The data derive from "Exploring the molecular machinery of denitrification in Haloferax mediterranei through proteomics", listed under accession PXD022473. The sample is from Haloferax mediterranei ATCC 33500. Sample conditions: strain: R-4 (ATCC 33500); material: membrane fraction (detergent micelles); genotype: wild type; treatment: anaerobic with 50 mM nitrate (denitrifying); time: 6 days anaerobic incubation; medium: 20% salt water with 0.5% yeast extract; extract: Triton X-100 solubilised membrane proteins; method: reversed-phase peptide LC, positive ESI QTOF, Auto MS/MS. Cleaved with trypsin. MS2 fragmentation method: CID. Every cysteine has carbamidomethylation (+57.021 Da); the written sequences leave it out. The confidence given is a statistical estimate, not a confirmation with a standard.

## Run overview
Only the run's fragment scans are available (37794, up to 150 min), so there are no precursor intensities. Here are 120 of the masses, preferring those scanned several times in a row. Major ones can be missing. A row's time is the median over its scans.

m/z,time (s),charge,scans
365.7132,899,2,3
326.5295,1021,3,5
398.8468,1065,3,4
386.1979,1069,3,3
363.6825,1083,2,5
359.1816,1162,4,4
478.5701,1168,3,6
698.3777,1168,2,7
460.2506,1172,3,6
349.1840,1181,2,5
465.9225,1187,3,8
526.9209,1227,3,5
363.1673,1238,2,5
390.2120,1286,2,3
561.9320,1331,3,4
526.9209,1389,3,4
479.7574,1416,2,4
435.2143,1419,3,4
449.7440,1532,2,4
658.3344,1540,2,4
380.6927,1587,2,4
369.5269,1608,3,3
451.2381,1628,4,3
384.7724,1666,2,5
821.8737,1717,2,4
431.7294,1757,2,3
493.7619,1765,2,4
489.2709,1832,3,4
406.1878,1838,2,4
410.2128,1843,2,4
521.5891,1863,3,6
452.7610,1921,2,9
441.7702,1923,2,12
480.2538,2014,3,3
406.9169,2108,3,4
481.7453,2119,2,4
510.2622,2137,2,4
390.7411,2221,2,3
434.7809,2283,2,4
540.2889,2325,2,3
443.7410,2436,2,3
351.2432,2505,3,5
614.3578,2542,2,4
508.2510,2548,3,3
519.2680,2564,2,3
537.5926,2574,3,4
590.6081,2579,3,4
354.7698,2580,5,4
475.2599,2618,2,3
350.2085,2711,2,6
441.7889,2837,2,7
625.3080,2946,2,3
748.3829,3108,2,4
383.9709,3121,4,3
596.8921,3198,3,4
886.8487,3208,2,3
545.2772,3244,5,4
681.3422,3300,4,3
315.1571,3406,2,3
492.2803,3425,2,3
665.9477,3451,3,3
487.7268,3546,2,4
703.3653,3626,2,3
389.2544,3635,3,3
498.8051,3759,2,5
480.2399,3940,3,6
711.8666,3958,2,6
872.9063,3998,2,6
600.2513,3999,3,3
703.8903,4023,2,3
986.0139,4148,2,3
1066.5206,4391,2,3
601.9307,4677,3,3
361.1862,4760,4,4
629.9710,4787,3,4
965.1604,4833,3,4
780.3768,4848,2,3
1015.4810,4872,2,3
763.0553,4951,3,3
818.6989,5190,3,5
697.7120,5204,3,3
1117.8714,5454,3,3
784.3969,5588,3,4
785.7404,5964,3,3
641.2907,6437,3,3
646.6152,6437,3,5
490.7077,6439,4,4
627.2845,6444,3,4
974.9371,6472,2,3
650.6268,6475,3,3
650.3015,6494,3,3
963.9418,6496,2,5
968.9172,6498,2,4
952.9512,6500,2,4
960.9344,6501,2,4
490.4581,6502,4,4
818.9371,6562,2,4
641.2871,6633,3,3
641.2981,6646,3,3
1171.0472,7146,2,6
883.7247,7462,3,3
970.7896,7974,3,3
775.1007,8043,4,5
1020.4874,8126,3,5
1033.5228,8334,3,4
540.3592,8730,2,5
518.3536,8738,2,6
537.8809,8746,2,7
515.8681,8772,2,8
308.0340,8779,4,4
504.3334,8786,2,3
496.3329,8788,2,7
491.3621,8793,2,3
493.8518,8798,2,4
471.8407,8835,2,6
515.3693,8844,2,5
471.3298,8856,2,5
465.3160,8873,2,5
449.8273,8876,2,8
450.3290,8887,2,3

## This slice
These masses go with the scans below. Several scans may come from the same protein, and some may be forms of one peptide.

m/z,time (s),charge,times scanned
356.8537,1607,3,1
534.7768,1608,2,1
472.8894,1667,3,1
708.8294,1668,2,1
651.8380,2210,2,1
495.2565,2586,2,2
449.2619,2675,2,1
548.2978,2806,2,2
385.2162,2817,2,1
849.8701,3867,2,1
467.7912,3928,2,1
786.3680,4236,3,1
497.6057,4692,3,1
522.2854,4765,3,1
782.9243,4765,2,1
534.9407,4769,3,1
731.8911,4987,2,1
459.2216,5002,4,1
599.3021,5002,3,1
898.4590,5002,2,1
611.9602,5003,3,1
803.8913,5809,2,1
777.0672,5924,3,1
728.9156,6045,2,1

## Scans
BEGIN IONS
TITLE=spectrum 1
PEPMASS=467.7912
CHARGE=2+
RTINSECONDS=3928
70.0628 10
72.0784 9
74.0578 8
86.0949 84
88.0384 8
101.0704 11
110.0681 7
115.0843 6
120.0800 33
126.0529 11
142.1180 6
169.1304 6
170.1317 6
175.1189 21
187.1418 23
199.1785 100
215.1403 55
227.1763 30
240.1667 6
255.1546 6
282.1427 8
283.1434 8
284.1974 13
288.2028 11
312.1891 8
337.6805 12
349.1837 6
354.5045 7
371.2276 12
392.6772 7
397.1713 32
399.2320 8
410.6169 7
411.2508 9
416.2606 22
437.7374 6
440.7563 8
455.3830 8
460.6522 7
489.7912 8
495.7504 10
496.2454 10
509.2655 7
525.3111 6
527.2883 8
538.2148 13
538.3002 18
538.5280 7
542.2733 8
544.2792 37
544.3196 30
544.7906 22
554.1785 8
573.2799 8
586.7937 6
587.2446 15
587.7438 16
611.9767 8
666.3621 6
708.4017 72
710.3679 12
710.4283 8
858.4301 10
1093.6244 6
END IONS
Top hit: IIGLSIYR
Certainty: strong, 95%
Protein: Phosphonate ABC transporter permease (phnE, I3R6I5)
Fragment annotation:
86.0949	imm(L/I)
175.1189	y1
199.1785	a2
227.1763	b2
284.1974	b3
371.2276	int. IGLS
411.2508	y7^2+
538.3002	y4
708.4017	y6

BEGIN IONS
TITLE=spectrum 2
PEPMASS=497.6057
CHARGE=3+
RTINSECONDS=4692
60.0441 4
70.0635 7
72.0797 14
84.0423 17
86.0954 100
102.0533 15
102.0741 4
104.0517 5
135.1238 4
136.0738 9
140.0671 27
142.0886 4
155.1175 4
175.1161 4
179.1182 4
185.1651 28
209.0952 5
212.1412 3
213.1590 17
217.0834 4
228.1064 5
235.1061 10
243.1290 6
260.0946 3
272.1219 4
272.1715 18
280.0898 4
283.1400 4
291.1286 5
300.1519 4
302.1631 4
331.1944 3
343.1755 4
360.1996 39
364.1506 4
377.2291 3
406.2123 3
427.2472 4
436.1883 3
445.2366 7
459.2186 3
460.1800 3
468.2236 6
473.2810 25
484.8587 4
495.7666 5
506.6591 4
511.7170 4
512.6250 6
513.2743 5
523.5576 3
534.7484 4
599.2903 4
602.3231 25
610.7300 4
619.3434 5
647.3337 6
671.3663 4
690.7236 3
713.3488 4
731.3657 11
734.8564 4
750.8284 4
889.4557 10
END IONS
Top hit: VLYAEALEELGQR
Certainty: strong, 90%
Protein: DUF4872 domain-containing protein (HFX_6060, I3RAC7)
Fragment annotation:
72.0797	imm(V)
86.0954	imm(L/I)
102.0533	imm(E)
136.0738	imm(Y)
175.1161	y1
185.1651	a2
213.1590	b2
235.1061	int. YA
272.1219	int. AEA
300.1519	int. ELG
343.1755	y3-NH3
360.1996	y3
364.1506	int. YAE
473.2810	y4
602.3231	y5
619.3434	a6
647.3337	b6
713.3488	y6-H2O
731.3657	y6
889.4557	b8

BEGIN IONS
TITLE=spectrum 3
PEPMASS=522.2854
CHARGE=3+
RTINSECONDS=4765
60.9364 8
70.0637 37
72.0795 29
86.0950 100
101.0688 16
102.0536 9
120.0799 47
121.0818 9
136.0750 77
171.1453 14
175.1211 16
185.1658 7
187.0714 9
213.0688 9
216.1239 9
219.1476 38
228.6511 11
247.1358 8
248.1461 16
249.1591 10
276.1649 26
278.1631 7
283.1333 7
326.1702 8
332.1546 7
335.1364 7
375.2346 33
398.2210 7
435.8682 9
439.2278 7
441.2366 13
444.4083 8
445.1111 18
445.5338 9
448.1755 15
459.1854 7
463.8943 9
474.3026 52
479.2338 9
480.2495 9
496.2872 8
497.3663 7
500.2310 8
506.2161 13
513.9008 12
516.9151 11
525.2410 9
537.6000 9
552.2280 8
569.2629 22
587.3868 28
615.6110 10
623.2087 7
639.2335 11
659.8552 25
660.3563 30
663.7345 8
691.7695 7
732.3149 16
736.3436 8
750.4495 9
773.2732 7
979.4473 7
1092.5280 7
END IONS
Top hit: FVPLDNEYLVVTR
Certainty: very strong, 99%
Protein: DUF4872 domain-containing protein (HFX_6060, I3RAC7)
Fragment annotation:
70.0637	imm(P)
72.0795	imm(V)
86.0950	imm(L/I)
102.0536	imm(E)
120.0799	imm(F)
121.0818	imm(F) iso1
136.0750	imm(Y)
175.1211	y1
219.1476	a2
228.6511	y4-H2O^2+
276.1649	y2
326.1702	int. PLD
375.2346	y3
474.3026	y4
587.3868	y5
659.8552	y11^2+
660.3563	y11^2+ iso1
732.3149	int. PLDNEY
750.4495	y6

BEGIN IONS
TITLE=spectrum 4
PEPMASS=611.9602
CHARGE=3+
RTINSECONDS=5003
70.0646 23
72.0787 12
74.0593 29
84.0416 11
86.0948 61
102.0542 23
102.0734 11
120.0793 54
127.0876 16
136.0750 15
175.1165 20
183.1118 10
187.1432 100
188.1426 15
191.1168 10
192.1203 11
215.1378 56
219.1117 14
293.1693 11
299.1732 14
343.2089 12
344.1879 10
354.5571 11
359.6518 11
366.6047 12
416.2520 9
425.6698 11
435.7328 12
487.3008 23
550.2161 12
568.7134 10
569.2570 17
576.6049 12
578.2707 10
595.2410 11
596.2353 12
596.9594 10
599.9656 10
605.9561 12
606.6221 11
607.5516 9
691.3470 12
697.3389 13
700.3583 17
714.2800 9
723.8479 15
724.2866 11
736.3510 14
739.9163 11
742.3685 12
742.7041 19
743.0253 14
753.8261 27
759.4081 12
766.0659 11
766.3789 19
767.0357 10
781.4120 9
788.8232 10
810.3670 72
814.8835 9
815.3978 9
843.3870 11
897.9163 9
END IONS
Top hit: unidentified

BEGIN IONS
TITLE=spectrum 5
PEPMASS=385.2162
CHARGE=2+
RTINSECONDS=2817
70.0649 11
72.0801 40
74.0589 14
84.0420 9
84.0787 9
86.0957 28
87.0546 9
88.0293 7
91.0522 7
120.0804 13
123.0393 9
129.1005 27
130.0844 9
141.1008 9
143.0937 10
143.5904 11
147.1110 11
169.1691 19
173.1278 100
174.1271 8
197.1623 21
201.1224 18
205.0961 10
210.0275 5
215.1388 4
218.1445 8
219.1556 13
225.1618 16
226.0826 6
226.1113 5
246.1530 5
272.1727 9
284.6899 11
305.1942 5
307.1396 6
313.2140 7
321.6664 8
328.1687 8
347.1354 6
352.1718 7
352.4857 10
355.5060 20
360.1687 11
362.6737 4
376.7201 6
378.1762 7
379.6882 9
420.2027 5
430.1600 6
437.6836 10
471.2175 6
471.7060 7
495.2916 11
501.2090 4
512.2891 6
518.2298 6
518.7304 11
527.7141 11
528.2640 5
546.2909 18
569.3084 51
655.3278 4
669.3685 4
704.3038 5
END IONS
Top hit: TVGFFAK
Certainty: moderate, 80%
Alternative assignments: anything else, very weak, 20%
Protein: Phosphonate ABC transporter permease (phnE, I3R6I5), if the peptide is right
Fragment annotation:
72.0801	imm(V)
74.0589	a1
120.0804	imm(F)
129.1005	y1-H2O
130.0844	y1-NH3
147.1110	y1
173.1278	a2
201.1224	b2
512.2891	y4
569.3084	y5

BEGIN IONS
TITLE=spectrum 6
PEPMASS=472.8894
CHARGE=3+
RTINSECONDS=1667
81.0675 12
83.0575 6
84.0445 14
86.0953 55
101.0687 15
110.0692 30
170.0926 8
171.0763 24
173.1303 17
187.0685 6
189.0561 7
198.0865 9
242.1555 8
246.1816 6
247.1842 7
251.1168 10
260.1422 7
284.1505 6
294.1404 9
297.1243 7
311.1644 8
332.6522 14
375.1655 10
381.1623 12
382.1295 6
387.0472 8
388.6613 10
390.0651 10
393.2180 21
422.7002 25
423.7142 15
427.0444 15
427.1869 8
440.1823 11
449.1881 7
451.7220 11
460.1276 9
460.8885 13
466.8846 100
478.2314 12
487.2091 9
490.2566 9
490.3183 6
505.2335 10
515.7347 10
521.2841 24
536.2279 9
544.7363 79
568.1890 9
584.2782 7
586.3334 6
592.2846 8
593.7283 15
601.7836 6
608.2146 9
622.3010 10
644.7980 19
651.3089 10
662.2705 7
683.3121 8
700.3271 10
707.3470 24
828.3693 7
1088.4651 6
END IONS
Top hit: QSIDEHGEGAAFR
Certainty: very strong, 99%
Protein: DUF4872 domain-containing protein (HFX_6060, I3RAC7)
Fragment annotation:
84.0445	imm(E-H2O)
86.0953	imm(L/I)
101.0687	a1
110.0692	imm(H)
187.0685	int. GE
198.0865	b2-H2O
311.1644	b3-H2O
375.1655	b7-H2O^2+
382.1295	int. DEH
393.2180	y3
422.7002	y8^2+
427.1869	b4-NH3
440.1823	b8-NH3^2+
466.8846	precursor-H2O^3+
478.2314	y9-H2O^2+
521.2841	y5
536.2279	y10-NH3^2+
544.7363	y10^2+
592.2846	y11-H2O^2+
644.7980	y12^2+
707.3470	y7
1088.4651	y10

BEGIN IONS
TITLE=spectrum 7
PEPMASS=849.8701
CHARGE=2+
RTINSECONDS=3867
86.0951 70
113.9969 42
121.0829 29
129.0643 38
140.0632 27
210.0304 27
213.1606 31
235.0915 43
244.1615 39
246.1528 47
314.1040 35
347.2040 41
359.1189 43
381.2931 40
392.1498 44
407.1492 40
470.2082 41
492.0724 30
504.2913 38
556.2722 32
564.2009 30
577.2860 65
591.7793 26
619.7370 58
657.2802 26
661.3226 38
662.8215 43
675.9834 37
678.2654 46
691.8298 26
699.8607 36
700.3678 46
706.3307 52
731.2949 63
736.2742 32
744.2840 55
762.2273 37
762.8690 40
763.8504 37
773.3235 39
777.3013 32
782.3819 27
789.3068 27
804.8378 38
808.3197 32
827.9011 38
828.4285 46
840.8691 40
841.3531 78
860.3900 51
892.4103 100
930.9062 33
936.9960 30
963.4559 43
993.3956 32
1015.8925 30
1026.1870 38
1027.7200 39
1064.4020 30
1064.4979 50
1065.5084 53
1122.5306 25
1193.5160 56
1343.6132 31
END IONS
Top hit: AGDDFETAWEETTAR
Certainty: very strong, 99%
Protein: DUF4872 domain-containing protein (HFX_6060, I3RAC7)
Fragment annotation:
129.0643	b2
246.1528	y2
347.2040	y3
359.1189	b4
577.2860	y5
706.3307	y6
736.2742	b7
789.3068	b8-H2O
840.8691	precursor-H2O^2+
841.3531	precursor-NH3^2+
892.4103	y7
963.4559	y8
993.3956	b9
1064.4979	y9
1065.5084	y9 iso1
1193.5160	y10

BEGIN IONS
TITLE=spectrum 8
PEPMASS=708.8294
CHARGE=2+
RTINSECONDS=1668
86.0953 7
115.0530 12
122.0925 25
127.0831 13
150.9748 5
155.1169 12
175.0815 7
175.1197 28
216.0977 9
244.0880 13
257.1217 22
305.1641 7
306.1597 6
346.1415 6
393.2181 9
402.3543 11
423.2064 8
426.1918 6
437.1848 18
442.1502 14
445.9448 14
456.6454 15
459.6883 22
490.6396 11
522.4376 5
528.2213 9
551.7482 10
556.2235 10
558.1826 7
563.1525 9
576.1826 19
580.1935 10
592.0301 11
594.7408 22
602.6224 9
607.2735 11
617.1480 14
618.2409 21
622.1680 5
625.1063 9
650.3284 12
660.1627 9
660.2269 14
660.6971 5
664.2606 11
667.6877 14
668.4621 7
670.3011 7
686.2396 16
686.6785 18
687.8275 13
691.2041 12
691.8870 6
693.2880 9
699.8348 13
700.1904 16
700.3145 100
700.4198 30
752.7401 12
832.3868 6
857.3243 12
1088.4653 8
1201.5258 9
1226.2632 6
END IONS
Top hit: QSIDEHGEGAAFR
Certainty: strong, 90%
Protein: DUF4872 domain-containing protein (HFX_6060, I3RAC7)
Fragment annotation:
86.0953	imm(L/I)
175.1197	y1
216.0977	b2
305.1641	y2-NH3
393.2181	y3
426.1918	b4-H2O
556.2235	b5-NH3
650.3284	y6
693.2880	b6-NH3
699.8348	precursor-H2O^2+
700.3145	precursor-NH3^2+
1088.4653	y10

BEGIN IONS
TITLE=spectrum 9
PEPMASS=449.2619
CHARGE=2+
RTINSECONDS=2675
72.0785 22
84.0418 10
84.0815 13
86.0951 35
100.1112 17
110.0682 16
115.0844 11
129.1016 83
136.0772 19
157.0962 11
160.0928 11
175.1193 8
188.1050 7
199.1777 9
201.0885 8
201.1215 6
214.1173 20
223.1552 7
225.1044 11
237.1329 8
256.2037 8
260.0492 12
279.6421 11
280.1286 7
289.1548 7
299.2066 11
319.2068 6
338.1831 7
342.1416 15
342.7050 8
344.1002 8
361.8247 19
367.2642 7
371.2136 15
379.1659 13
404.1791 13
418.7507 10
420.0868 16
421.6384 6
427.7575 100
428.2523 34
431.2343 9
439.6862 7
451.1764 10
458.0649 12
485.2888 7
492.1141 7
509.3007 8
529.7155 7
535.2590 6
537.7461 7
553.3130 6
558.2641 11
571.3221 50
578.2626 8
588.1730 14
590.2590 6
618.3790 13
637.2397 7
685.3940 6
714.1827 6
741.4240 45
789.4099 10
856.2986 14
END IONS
Top hit: unidentified

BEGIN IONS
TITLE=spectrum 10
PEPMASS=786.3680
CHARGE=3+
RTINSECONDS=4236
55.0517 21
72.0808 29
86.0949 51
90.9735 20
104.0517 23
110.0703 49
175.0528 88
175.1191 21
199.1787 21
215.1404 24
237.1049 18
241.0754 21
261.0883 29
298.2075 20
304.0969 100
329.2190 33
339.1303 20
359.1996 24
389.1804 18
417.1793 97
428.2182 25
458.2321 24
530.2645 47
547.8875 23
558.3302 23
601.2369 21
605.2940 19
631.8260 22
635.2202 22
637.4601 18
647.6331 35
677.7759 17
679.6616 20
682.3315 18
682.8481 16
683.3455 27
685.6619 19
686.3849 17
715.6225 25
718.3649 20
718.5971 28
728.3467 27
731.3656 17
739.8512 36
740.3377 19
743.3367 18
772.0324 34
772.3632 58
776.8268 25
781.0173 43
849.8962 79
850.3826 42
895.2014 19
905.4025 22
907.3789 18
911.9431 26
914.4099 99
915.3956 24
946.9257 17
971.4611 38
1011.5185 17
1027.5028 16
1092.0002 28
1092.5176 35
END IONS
Top hit: (carb)-MELIEGYDHQSGVHCGAAALR
Certainty: strong, 90%
Protein: DUF4872 domain-containing protein (HFX_6060, I3RAC7)
Fragment annotation:
72.0808	imm(V)
86.0949	imm(L/I)
104.0517	imm(M)
110.0703	imm(H)
175.0528	b1
175.1191	y1
304.0969	b2
389.1804	a3
417.1793	b3
428.2182	y8^2+
530.2645	b4
558.3302	y6
605.2940	y12-NH3^2+
682.3315	y13^2+
718.3649	y7
728.3467	y20^3+
739.8512	y14^2+
849.8962	y16^2+
905.4025	y17-H2O^2+
914.4099	y17^2+
1011.5185	y10
1027.5028	y19^2+
1092.0002	b20^2+

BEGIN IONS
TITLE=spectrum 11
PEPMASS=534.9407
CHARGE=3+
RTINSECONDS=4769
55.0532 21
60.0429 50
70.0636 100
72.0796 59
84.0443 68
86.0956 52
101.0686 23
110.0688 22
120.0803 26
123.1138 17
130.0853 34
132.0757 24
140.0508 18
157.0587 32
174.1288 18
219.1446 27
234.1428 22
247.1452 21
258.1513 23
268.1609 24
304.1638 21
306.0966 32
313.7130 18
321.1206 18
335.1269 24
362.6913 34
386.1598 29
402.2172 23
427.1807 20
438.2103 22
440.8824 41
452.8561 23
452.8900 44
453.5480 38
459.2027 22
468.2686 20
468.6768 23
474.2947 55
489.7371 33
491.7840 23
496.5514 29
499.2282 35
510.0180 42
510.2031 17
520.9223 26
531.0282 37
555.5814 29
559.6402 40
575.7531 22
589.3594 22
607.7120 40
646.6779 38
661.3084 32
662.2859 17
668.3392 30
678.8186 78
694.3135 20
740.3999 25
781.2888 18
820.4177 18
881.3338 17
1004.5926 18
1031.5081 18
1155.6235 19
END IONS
Top hit: no confident match

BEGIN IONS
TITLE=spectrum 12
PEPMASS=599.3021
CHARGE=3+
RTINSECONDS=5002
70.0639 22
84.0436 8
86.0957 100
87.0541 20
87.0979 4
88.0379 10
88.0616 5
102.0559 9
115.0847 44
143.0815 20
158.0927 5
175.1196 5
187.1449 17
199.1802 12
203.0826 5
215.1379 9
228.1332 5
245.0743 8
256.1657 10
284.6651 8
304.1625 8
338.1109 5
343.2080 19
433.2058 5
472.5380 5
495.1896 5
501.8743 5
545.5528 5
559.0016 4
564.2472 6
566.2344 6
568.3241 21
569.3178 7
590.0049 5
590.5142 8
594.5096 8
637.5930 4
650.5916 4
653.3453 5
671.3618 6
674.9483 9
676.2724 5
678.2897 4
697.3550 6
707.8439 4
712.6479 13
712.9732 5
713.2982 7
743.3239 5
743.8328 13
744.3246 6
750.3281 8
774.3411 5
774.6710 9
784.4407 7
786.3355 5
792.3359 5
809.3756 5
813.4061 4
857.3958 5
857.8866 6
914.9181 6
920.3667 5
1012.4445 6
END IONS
Top hit: TLLDDIIAEDEPQPAR
Certainty: strong, 90%
Protein: DUF4872 domain-containing protein (HFX_6060, I3RAC7)
Fragment annotation:
70.0639	imm(P)
84.0436	imm(E-H2O)
86.0957	imm(L/I)
87.0979	imm(L/I) iso1
88.0379	imm(D)
88.0616	y1^2+
102.0559	imm(E)
158.0927	y1-NH3
175.1196	y1
187.1449	a2
215.1379	b2
284.6651	y5^2+
343.2080	y3
568.3241	y5
653.3453	b6-H2O
671.3618	b6
697.3550	y6
784.4407	b7

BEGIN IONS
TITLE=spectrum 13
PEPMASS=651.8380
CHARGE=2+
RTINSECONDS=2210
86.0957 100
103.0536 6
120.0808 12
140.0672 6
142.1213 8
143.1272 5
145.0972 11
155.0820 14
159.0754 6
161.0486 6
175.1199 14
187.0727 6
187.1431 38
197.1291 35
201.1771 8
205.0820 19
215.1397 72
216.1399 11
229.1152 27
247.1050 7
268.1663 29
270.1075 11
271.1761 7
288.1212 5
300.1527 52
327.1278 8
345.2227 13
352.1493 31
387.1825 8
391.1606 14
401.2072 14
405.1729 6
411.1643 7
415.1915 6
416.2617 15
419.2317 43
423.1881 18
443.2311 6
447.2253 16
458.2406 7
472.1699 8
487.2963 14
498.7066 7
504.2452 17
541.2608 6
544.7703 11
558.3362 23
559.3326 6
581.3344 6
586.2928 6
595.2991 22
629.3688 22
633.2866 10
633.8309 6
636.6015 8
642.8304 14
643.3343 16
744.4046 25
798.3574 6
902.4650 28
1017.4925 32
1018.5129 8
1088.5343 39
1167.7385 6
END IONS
Top hit: ITADGTDAAAAGLR
Certainty: very strong, 99%
Protein: DUF4872 domain-containing protein (HFX_6060, I3RAC7)
Fragment annotation:
86.0957	imm(L/I)
159.0754	int. GT
175.1199	y1
187.0727	int. AD
187.1431	a2
197.1291	b2-H2O
215.1397	b2
268.1663	b3-H2O
270.1075	int. TAD-H2O
271.1761	y2-NH3
288.1212	int. TAD
345.2227	y3
401.2072	b4
416.2617	y4
443.2311	y10-NH3^2+
487.2963	y5
541.2608	b6-H2O
544.7703	y12^2+
558.3362	y6
586.2928	y13-H2O^2+
595.2991	y13^2+
629.3688	y7
642.8304	precursor-H2O^2+
643.3343	precursor-NH3^2+
744.4046	y8
798.3574	b9-H2O
902.4650	y10
1017.4925	y11
1088.5343	y12

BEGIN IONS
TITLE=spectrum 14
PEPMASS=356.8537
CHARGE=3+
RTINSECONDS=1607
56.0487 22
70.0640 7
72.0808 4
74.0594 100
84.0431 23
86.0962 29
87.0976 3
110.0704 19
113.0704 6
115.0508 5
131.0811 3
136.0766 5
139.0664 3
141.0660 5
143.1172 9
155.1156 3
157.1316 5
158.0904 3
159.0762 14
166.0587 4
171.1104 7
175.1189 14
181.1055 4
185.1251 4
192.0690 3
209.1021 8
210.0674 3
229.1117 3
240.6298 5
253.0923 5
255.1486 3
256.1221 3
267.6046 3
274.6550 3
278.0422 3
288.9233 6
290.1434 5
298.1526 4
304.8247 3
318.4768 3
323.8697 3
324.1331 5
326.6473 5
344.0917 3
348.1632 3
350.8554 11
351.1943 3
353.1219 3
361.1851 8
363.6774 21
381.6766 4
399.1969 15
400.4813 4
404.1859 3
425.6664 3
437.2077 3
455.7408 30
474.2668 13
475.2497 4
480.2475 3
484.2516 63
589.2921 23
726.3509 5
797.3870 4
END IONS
Top hit: TGLAHDLADR
Certainty: very strong, 99%
Protein: DUF4872 domain-containing protein (HFX_6060, I3RAC7)
Fragment annotation:
74.0594	a1
86.0962	imm(L/I)
110.0704	imm(H)
131.0811	a2
141.0660	b2-H2O
143.1172	int. GL-CO
158.0904	y1-NH3
159.0762	b2
171.1104	int. GL
175.1189	y1
209.1021	int. AH
240.6298	b5^2+
253.0923	int. HD
290.1434	y2
350.8554	precursor-H2O^3+
361.1851	y3
363.6774	y6^2+
399.1969	y7^2+
455.7408	y8^2+
474.2668	y4
475.2497	y9-H2O^2+
480.2475	b5
484.2516	y9^2+
589.2921	y5
726.3509	y6
797.3870	y7

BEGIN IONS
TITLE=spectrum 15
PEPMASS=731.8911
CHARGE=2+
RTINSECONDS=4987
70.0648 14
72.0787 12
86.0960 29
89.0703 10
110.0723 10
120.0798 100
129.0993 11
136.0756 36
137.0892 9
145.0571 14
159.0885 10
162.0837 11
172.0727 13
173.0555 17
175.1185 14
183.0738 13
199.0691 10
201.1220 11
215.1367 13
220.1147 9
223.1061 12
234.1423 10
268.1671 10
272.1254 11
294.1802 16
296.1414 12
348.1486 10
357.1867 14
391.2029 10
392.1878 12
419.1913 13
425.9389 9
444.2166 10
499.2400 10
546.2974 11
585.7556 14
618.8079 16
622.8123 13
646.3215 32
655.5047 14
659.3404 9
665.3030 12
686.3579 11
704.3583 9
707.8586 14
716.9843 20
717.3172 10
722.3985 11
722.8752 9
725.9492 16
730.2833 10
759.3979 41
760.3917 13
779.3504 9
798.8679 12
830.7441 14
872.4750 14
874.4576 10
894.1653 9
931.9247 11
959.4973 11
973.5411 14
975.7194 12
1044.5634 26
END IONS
Top hit: FAEAATLIGDIADR
Certainty: strong, 90%
Protein: DUF4872 domain-containing protein (HFX_6060, I3RAC7)
Fragment annotation:
86.0960	imm(L/I)
120.0798	imm(F)
175.1185	y1
272.1254	int. AEA
348.1486	b3
419.1913	b4
646.3215	y6
686.3579	b7-H2O
704.3583	b7
722.8752	precursor-H2O^2+
759.3979	y7
872.4750	y8
874.4576	b9
973.5411	y9
1044.5634	y10

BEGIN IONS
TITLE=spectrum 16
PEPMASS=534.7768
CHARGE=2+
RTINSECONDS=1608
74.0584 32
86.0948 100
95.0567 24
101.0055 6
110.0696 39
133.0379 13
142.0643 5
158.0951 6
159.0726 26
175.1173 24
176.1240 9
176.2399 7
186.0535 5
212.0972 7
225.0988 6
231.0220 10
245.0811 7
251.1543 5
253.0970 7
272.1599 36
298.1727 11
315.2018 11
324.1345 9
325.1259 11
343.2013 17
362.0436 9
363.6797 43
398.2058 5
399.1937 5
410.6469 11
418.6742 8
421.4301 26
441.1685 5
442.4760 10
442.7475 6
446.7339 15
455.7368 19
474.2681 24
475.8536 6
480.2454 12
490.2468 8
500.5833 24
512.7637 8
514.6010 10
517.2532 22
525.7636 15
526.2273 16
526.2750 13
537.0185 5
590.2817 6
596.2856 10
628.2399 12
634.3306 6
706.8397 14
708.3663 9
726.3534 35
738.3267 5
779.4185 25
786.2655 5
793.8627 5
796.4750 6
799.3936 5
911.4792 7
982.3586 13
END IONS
Same neutral mass as scan 14, at another charge and at about the same time. Shared peaks include that scan's y1, y4, y6, y6^2+, y7^2+ and y8^2+.
Top hit: TGLAHDLADR
Certainty: very strong, 99%
Protein: DUF4872 domain-containing protein (HFX_6060, I3RAC7)
Fragment annotation:
86.0948	imm(L/I)
110.0696	imm(H)
158.0951	y1-NH3
175.1173	y1
272.1599	b3
315.2018	a4
343.2013	b4
363.6797	y6^2+
399.1937	y7^2+
446.7339	y8-H2O^2+
455.7368	y8^2+
474.2681	y4
525.7636	precursor-H2O^2+
708.3663	b7
726.3534	y6
779.4185	b8

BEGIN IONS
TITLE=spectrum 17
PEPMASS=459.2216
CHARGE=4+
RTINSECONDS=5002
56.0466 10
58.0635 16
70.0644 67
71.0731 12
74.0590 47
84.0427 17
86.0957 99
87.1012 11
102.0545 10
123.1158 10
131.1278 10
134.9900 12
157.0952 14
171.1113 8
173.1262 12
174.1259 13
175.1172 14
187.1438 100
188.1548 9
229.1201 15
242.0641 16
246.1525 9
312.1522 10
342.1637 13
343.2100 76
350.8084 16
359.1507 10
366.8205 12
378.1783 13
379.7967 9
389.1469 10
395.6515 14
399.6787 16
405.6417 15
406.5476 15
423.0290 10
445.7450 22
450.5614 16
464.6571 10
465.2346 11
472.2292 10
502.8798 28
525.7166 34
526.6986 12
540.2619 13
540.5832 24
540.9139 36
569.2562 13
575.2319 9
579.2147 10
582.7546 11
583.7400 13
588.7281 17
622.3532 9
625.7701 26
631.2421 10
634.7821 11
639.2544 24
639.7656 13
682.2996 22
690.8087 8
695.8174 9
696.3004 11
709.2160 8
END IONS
Top hit: not identified

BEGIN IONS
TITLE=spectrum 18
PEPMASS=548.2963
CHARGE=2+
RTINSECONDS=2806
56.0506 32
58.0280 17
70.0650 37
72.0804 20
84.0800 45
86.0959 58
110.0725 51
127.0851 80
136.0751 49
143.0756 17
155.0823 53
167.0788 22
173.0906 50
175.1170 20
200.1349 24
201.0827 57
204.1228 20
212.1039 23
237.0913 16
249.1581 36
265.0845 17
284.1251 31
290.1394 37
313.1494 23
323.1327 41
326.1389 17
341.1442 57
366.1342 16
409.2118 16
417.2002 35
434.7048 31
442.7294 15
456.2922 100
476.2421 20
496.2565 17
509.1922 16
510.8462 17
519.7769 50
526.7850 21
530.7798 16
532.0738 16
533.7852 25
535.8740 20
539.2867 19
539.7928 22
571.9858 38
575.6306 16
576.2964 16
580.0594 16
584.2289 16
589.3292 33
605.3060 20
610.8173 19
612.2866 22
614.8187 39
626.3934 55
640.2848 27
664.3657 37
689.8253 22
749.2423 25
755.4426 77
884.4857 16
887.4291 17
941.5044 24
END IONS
Top hit: GPGEEGIPALR
Certainty: very strong, 99%
Protein: DUF4872 domain-containing protein (HFX_6060, I3RAC7)
Fragment annotation:
70.0650	imm(P)
86.0959	imm(L/I)
127.0851	a2
155.0823	b2
175.1170	y1
212.1039	b3
284.1251	int. PGE
313.1494	a4
323.1327	b4-H2O
341.1442	b4
456.2922	y4
509.1922	b6-H2O
519.7769	y10^2+
539.2867	precursor-H2O^2+
539.7928	precursor-H2O^2+ iso1
626.3934	y6
640.2848	b7
755.4426	y7
884.4857	y8
941.5044	y9

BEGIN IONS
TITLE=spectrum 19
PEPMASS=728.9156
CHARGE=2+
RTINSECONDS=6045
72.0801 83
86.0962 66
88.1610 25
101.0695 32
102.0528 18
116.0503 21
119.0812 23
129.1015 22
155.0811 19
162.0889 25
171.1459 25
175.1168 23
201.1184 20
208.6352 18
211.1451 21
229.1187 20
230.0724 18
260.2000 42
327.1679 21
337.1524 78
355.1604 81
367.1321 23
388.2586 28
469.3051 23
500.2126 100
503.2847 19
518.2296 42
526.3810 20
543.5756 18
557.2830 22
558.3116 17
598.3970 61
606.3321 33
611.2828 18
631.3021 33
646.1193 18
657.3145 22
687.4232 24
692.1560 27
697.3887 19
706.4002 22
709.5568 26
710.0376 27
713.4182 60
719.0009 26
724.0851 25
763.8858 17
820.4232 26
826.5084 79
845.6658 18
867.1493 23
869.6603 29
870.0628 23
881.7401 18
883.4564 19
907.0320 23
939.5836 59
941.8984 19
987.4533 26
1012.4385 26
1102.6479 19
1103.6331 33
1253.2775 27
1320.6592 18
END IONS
Top hit: (pyro)-QAATYILDPLQIK
Certainty: strong, 90%
Protein: DUF4872 domain-containing protein (HFX_6060, I3RAC7)
Fragment annotation:
86.0962	imm(L/I)
129.1015	y1-H2O
155.0811	a2
260.2000	y2
327.1679	a4
337.1524	b4-H2O
355.1604	b4
388.2586	y3
500.2126	b5-H2O
518.2296	b5
598.3970	y5
631.3021	b6
713.4182	y6
826.5084	y7
939.5836	y8
1102.6479	y9

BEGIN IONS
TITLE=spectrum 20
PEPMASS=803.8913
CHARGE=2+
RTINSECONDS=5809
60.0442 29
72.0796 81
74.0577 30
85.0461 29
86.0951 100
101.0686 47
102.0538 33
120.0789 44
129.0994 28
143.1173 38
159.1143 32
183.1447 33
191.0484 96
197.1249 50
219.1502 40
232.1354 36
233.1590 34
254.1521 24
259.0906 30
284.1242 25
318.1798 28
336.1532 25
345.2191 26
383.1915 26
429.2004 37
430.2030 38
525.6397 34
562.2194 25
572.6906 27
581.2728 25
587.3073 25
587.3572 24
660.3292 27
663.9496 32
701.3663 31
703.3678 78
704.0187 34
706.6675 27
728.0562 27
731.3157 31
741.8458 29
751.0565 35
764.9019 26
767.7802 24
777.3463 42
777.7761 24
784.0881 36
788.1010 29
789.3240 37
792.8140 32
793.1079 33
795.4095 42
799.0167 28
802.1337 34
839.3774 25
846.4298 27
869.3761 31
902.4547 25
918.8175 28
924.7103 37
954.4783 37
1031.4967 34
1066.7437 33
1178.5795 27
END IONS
Top hit: EEAVFEEIADELGR
Certainty: strong, 90%
Protein: DUF4872 domain-containing protein (HFX_6060, I3RAC7)
Fragment annotation:
72.0796	imm(V)
86.0951	imm(L/I)
102.0538	a1
120.0789	imm(F)
259.0906	b2
318.1798	int. AVF
345.2191	y3
429.2004	b4
581.2728	y10-NH3^2+
660.3292	y6
902.4547	y8
1031.4967	y9
1178.5795	y10

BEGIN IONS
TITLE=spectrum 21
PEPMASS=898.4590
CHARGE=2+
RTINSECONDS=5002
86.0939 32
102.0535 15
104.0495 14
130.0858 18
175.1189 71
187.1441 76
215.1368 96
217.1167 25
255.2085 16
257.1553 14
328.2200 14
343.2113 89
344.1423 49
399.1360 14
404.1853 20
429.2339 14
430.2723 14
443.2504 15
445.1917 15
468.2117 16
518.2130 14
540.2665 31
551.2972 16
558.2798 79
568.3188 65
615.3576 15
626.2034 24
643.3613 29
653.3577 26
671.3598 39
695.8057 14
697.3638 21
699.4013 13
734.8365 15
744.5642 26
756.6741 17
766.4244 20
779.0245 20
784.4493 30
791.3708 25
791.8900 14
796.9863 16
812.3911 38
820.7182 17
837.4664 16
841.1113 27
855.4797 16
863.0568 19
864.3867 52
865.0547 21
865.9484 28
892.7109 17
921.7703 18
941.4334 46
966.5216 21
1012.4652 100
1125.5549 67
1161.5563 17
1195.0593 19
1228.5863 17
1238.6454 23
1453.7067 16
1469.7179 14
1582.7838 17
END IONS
The same neutral mass as scan 12, at another charge and at about the same time. The peaks in common include scan 12's b2, b6, b7, y1, y3, y5 and y6.
Top hit: TLLDDIIAEDEPQPAR
Certainty: very strong, 99%
Protein: DUF4872 domain-containing protein (HFX_6060, I3RAC7)
Fragment annotation:
86.0939	imm(L/I)
102.0535	imm(E)
175.1189	y1
187.1441	a2
215.1368	b2
328.2200	b3
343.2113	y3
443.2504	b4
540.2665	b5-H2O
551.2972	y5-NH3
558.2798	b5
568.3188	y5
653.3577	b6-H2O
671.3598	b6
697.3638	y6
734.8365	y13^2+
766.4244	b7-H2O
784.4493	b7
812.3911	y7
837.4664	b8-H2O
855.4797	b8
941.4334	y8
966.5216	b9-H2O
1012.4652	y9
1125.5549	y10
1228.5863	b11
1238.6454	y11
1453.7067	b13

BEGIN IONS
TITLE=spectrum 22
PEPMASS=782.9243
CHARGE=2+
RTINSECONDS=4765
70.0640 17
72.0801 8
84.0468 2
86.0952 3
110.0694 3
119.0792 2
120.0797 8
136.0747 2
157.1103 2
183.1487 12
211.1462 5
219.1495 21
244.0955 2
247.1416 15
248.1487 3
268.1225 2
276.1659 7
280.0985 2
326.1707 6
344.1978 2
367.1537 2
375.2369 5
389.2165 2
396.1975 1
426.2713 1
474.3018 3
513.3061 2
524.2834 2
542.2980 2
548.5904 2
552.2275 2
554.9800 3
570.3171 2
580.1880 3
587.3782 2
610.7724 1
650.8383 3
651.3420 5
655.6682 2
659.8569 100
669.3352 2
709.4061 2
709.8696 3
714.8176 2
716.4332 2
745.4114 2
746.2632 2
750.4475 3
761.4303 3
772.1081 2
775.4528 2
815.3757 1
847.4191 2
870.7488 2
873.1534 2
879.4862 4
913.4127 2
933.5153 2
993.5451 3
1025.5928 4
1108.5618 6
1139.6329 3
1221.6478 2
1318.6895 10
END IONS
Same neutral mass as scan 3, at another charge and at about the same time. Shared peaks include scan 3's y2, y3, y4, y5, y6 and y11^2+.
Top hit: FVPLDNEYLVVTR
Certainty: very strong, 99%
Protein: DUF4872 domain-containing protein (HFX_6060, I3RAC7)
Fragment annotation:
70.0640	imm(P)
72.0801	imm(V)
86.0952	imm(L/I)
120.0797	imm(F)
136.0747	imm(Y)
219.1495	a2
247.1416	b2
276.1659	y2
326.1707	int. PLD
344.1978	b3
375.2369	y3
474.3018	y4
587.3782	y5
650.8383	y11-H2O^2+
651.3420	y11-NH3^2+
659.8569	y11^2+
669.3352	b6-NH3
750.4475	y6
879.4862	y7
993.5451	y8
1108.5618	y9
1221.6478	y10
1318.6895	y11

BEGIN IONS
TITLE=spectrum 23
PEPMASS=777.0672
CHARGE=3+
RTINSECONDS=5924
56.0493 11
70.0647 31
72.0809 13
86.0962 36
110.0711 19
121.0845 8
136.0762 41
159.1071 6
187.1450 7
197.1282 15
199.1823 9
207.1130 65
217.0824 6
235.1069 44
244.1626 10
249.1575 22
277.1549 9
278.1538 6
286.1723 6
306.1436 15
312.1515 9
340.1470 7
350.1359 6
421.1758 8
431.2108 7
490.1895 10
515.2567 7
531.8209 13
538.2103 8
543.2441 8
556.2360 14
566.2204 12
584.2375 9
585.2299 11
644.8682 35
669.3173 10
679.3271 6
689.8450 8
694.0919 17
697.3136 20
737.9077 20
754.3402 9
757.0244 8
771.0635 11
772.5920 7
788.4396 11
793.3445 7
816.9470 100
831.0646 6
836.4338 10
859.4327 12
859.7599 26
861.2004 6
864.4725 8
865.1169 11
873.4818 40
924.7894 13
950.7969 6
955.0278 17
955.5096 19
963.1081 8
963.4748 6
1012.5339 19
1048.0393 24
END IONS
Top hit: SFADYLGTWPELPEPVRPVR
Certainty: strong, 90%
Protein: DUF4872 domain-containing protein (HFX_6060, I3RAC7)
Fragment annotation:
70.0647	imm(P)
72.0809	imm(V)
86.0962	imm(L/I)
136.0762	imm(Y)
197.1282	int. PV
207.1130	a2
235.1069	b2
249.1575	int. YL-CO
277.1549	int. YL
278.1538	a3
306.1436	b3
350.1359	int. ADY
421.1758	b4
531.8209	y9^2+
556.2360	a5
566.2204	b5-H2O
584.2375	b5
644.8682	y11^2+
669.3173	a6
697.3136	b6
737.9077	y12^2+
754.3402	b7
771.0635	precursor-H2O^3+
788.4396	y13^2+
816.9470	y14^2+
864.4725	y15-H2O^2+
873.4818	y15^2+
955.0278	y16^2+
1012.5339	y17^2+
1048.0393	y18^2+

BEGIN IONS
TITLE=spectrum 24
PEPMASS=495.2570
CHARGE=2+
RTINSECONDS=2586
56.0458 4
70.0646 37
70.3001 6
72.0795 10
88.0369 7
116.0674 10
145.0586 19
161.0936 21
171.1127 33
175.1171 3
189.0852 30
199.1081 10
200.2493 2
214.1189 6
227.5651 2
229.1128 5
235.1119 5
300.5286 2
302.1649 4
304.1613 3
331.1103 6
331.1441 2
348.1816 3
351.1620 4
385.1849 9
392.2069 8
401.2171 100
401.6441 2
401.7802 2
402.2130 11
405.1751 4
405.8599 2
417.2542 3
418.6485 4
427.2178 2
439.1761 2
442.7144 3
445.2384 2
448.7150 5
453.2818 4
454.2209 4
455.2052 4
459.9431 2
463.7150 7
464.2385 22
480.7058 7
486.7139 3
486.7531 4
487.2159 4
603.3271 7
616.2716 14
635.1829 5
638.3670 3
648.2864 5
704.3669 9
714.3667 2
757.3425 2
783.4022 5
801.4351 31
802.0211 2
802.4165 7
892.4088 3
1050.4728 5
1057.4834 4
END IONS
Top hit: TSPTWLER
Certainty: very strong, 98%
Protein: DUF4872 domain-containing protein (HFX_6060, I3RAC7)
Fragment annotation:
70.0646	imm(P)
161.0936	a2
171.1127	int. PT-CO
175.1171	y1
189.0852	b2
199.1081	int. PT
302.1649	y4^2+
304.1613	y2
385.1849	int. PTW
392.2069	y6-H2O^2+
401.2171	y6^2+
603.3271	y4
704.3669	y5
783.4022	y6-H2O
801.4351	y6

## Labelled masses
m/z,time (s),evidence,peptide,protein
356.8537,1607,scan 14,TGLAHDLADR,DUF4872 domain-containing protein (I3RAC7)
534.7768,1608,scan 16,TGLAHDLADR,DUF4872 domain-containing protein (I3RAC7)
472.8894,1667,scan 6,QSIDEHGEGAAFR,DUF4872 domain-containing protein (I3RAC7)
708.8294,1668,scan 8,QSIDEHGEGAAFR,DUF4872 domain-containing protein (I3RAC7)
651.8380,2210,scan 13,ITADGTDAAAAGLR,DUF4872 domain-containing protein (I3RAC7)
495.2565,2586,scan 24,TSPTWLER,DUF4872 domain-containing protein (I3RAC7)
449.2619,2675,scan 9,unknown,-
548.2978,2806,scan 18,GPGEEGIPALR,DUF4872 domain-containing protein (I3RAC7)
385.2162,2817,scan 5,TVGFFAK (uncertain),"phnE, if the peptide is right"
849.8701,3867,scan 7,AGDDFETAWEETTAR,DUF4872 domain-containing protein (I3RAC7)
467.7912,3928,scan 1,IIGLSIYR,phnE
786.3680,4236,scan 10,(carb)-MELIEGYDHQSGVHCGAAALR,DUF4872 domain-containing protein (I3RAC7)
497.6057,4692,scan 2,VLYAEALEELGQR,DUF4872 domain-containing protein (I3RAC7)
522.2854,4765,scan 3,FVPLDNEYLVVTR,DUF4872 domain-containing protein (I3RAC7)
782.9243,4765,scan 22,FVPLDNEYLVVTR,DUF4872 domain-containing protein (I3RAC7)
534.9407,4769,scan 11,unknown,-
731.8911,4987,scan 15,FAEAATLIGDIADR,DUF4872 domain-containing protein (I3RAC7)
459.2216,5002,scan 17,unknown,-
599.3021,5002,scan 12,TLLDDIIAEDEPQPAR,DUF4872 domain-containing protein (I3RAC7)
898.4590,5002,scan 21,TLLDDIIAEDEPQPAR,DUF4872 domain-containing protein (I3RAC7)
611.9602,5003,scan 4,unknown,-
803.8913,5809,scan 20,EEAVFEEIADELGR,DUF4872 domain-containing protein (I3RAC7)
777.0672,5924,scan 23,SFADYLGTWPELPEPVRPVR,DUF4872 domain-containing protein (I3RAC7)
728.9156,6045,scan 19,(pyro)-QAATYILDPLQIK,DUF4872 domain-containing protein (I3RAC7)

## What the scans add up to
- Scans 2, 3, 6, 7, 8, 10, 12, 13, 14, 15, 16, 18, 19, 20, 21, 22, 23 and 24: 14 peptides of DUF4872 domain-containing protein (HFX_6060, I3RAC7). These scans cover residues 1-21, 60-67, 81-95, 163-175, 178-204, 209-239, 243-278 and 291-334 of its 339 residues.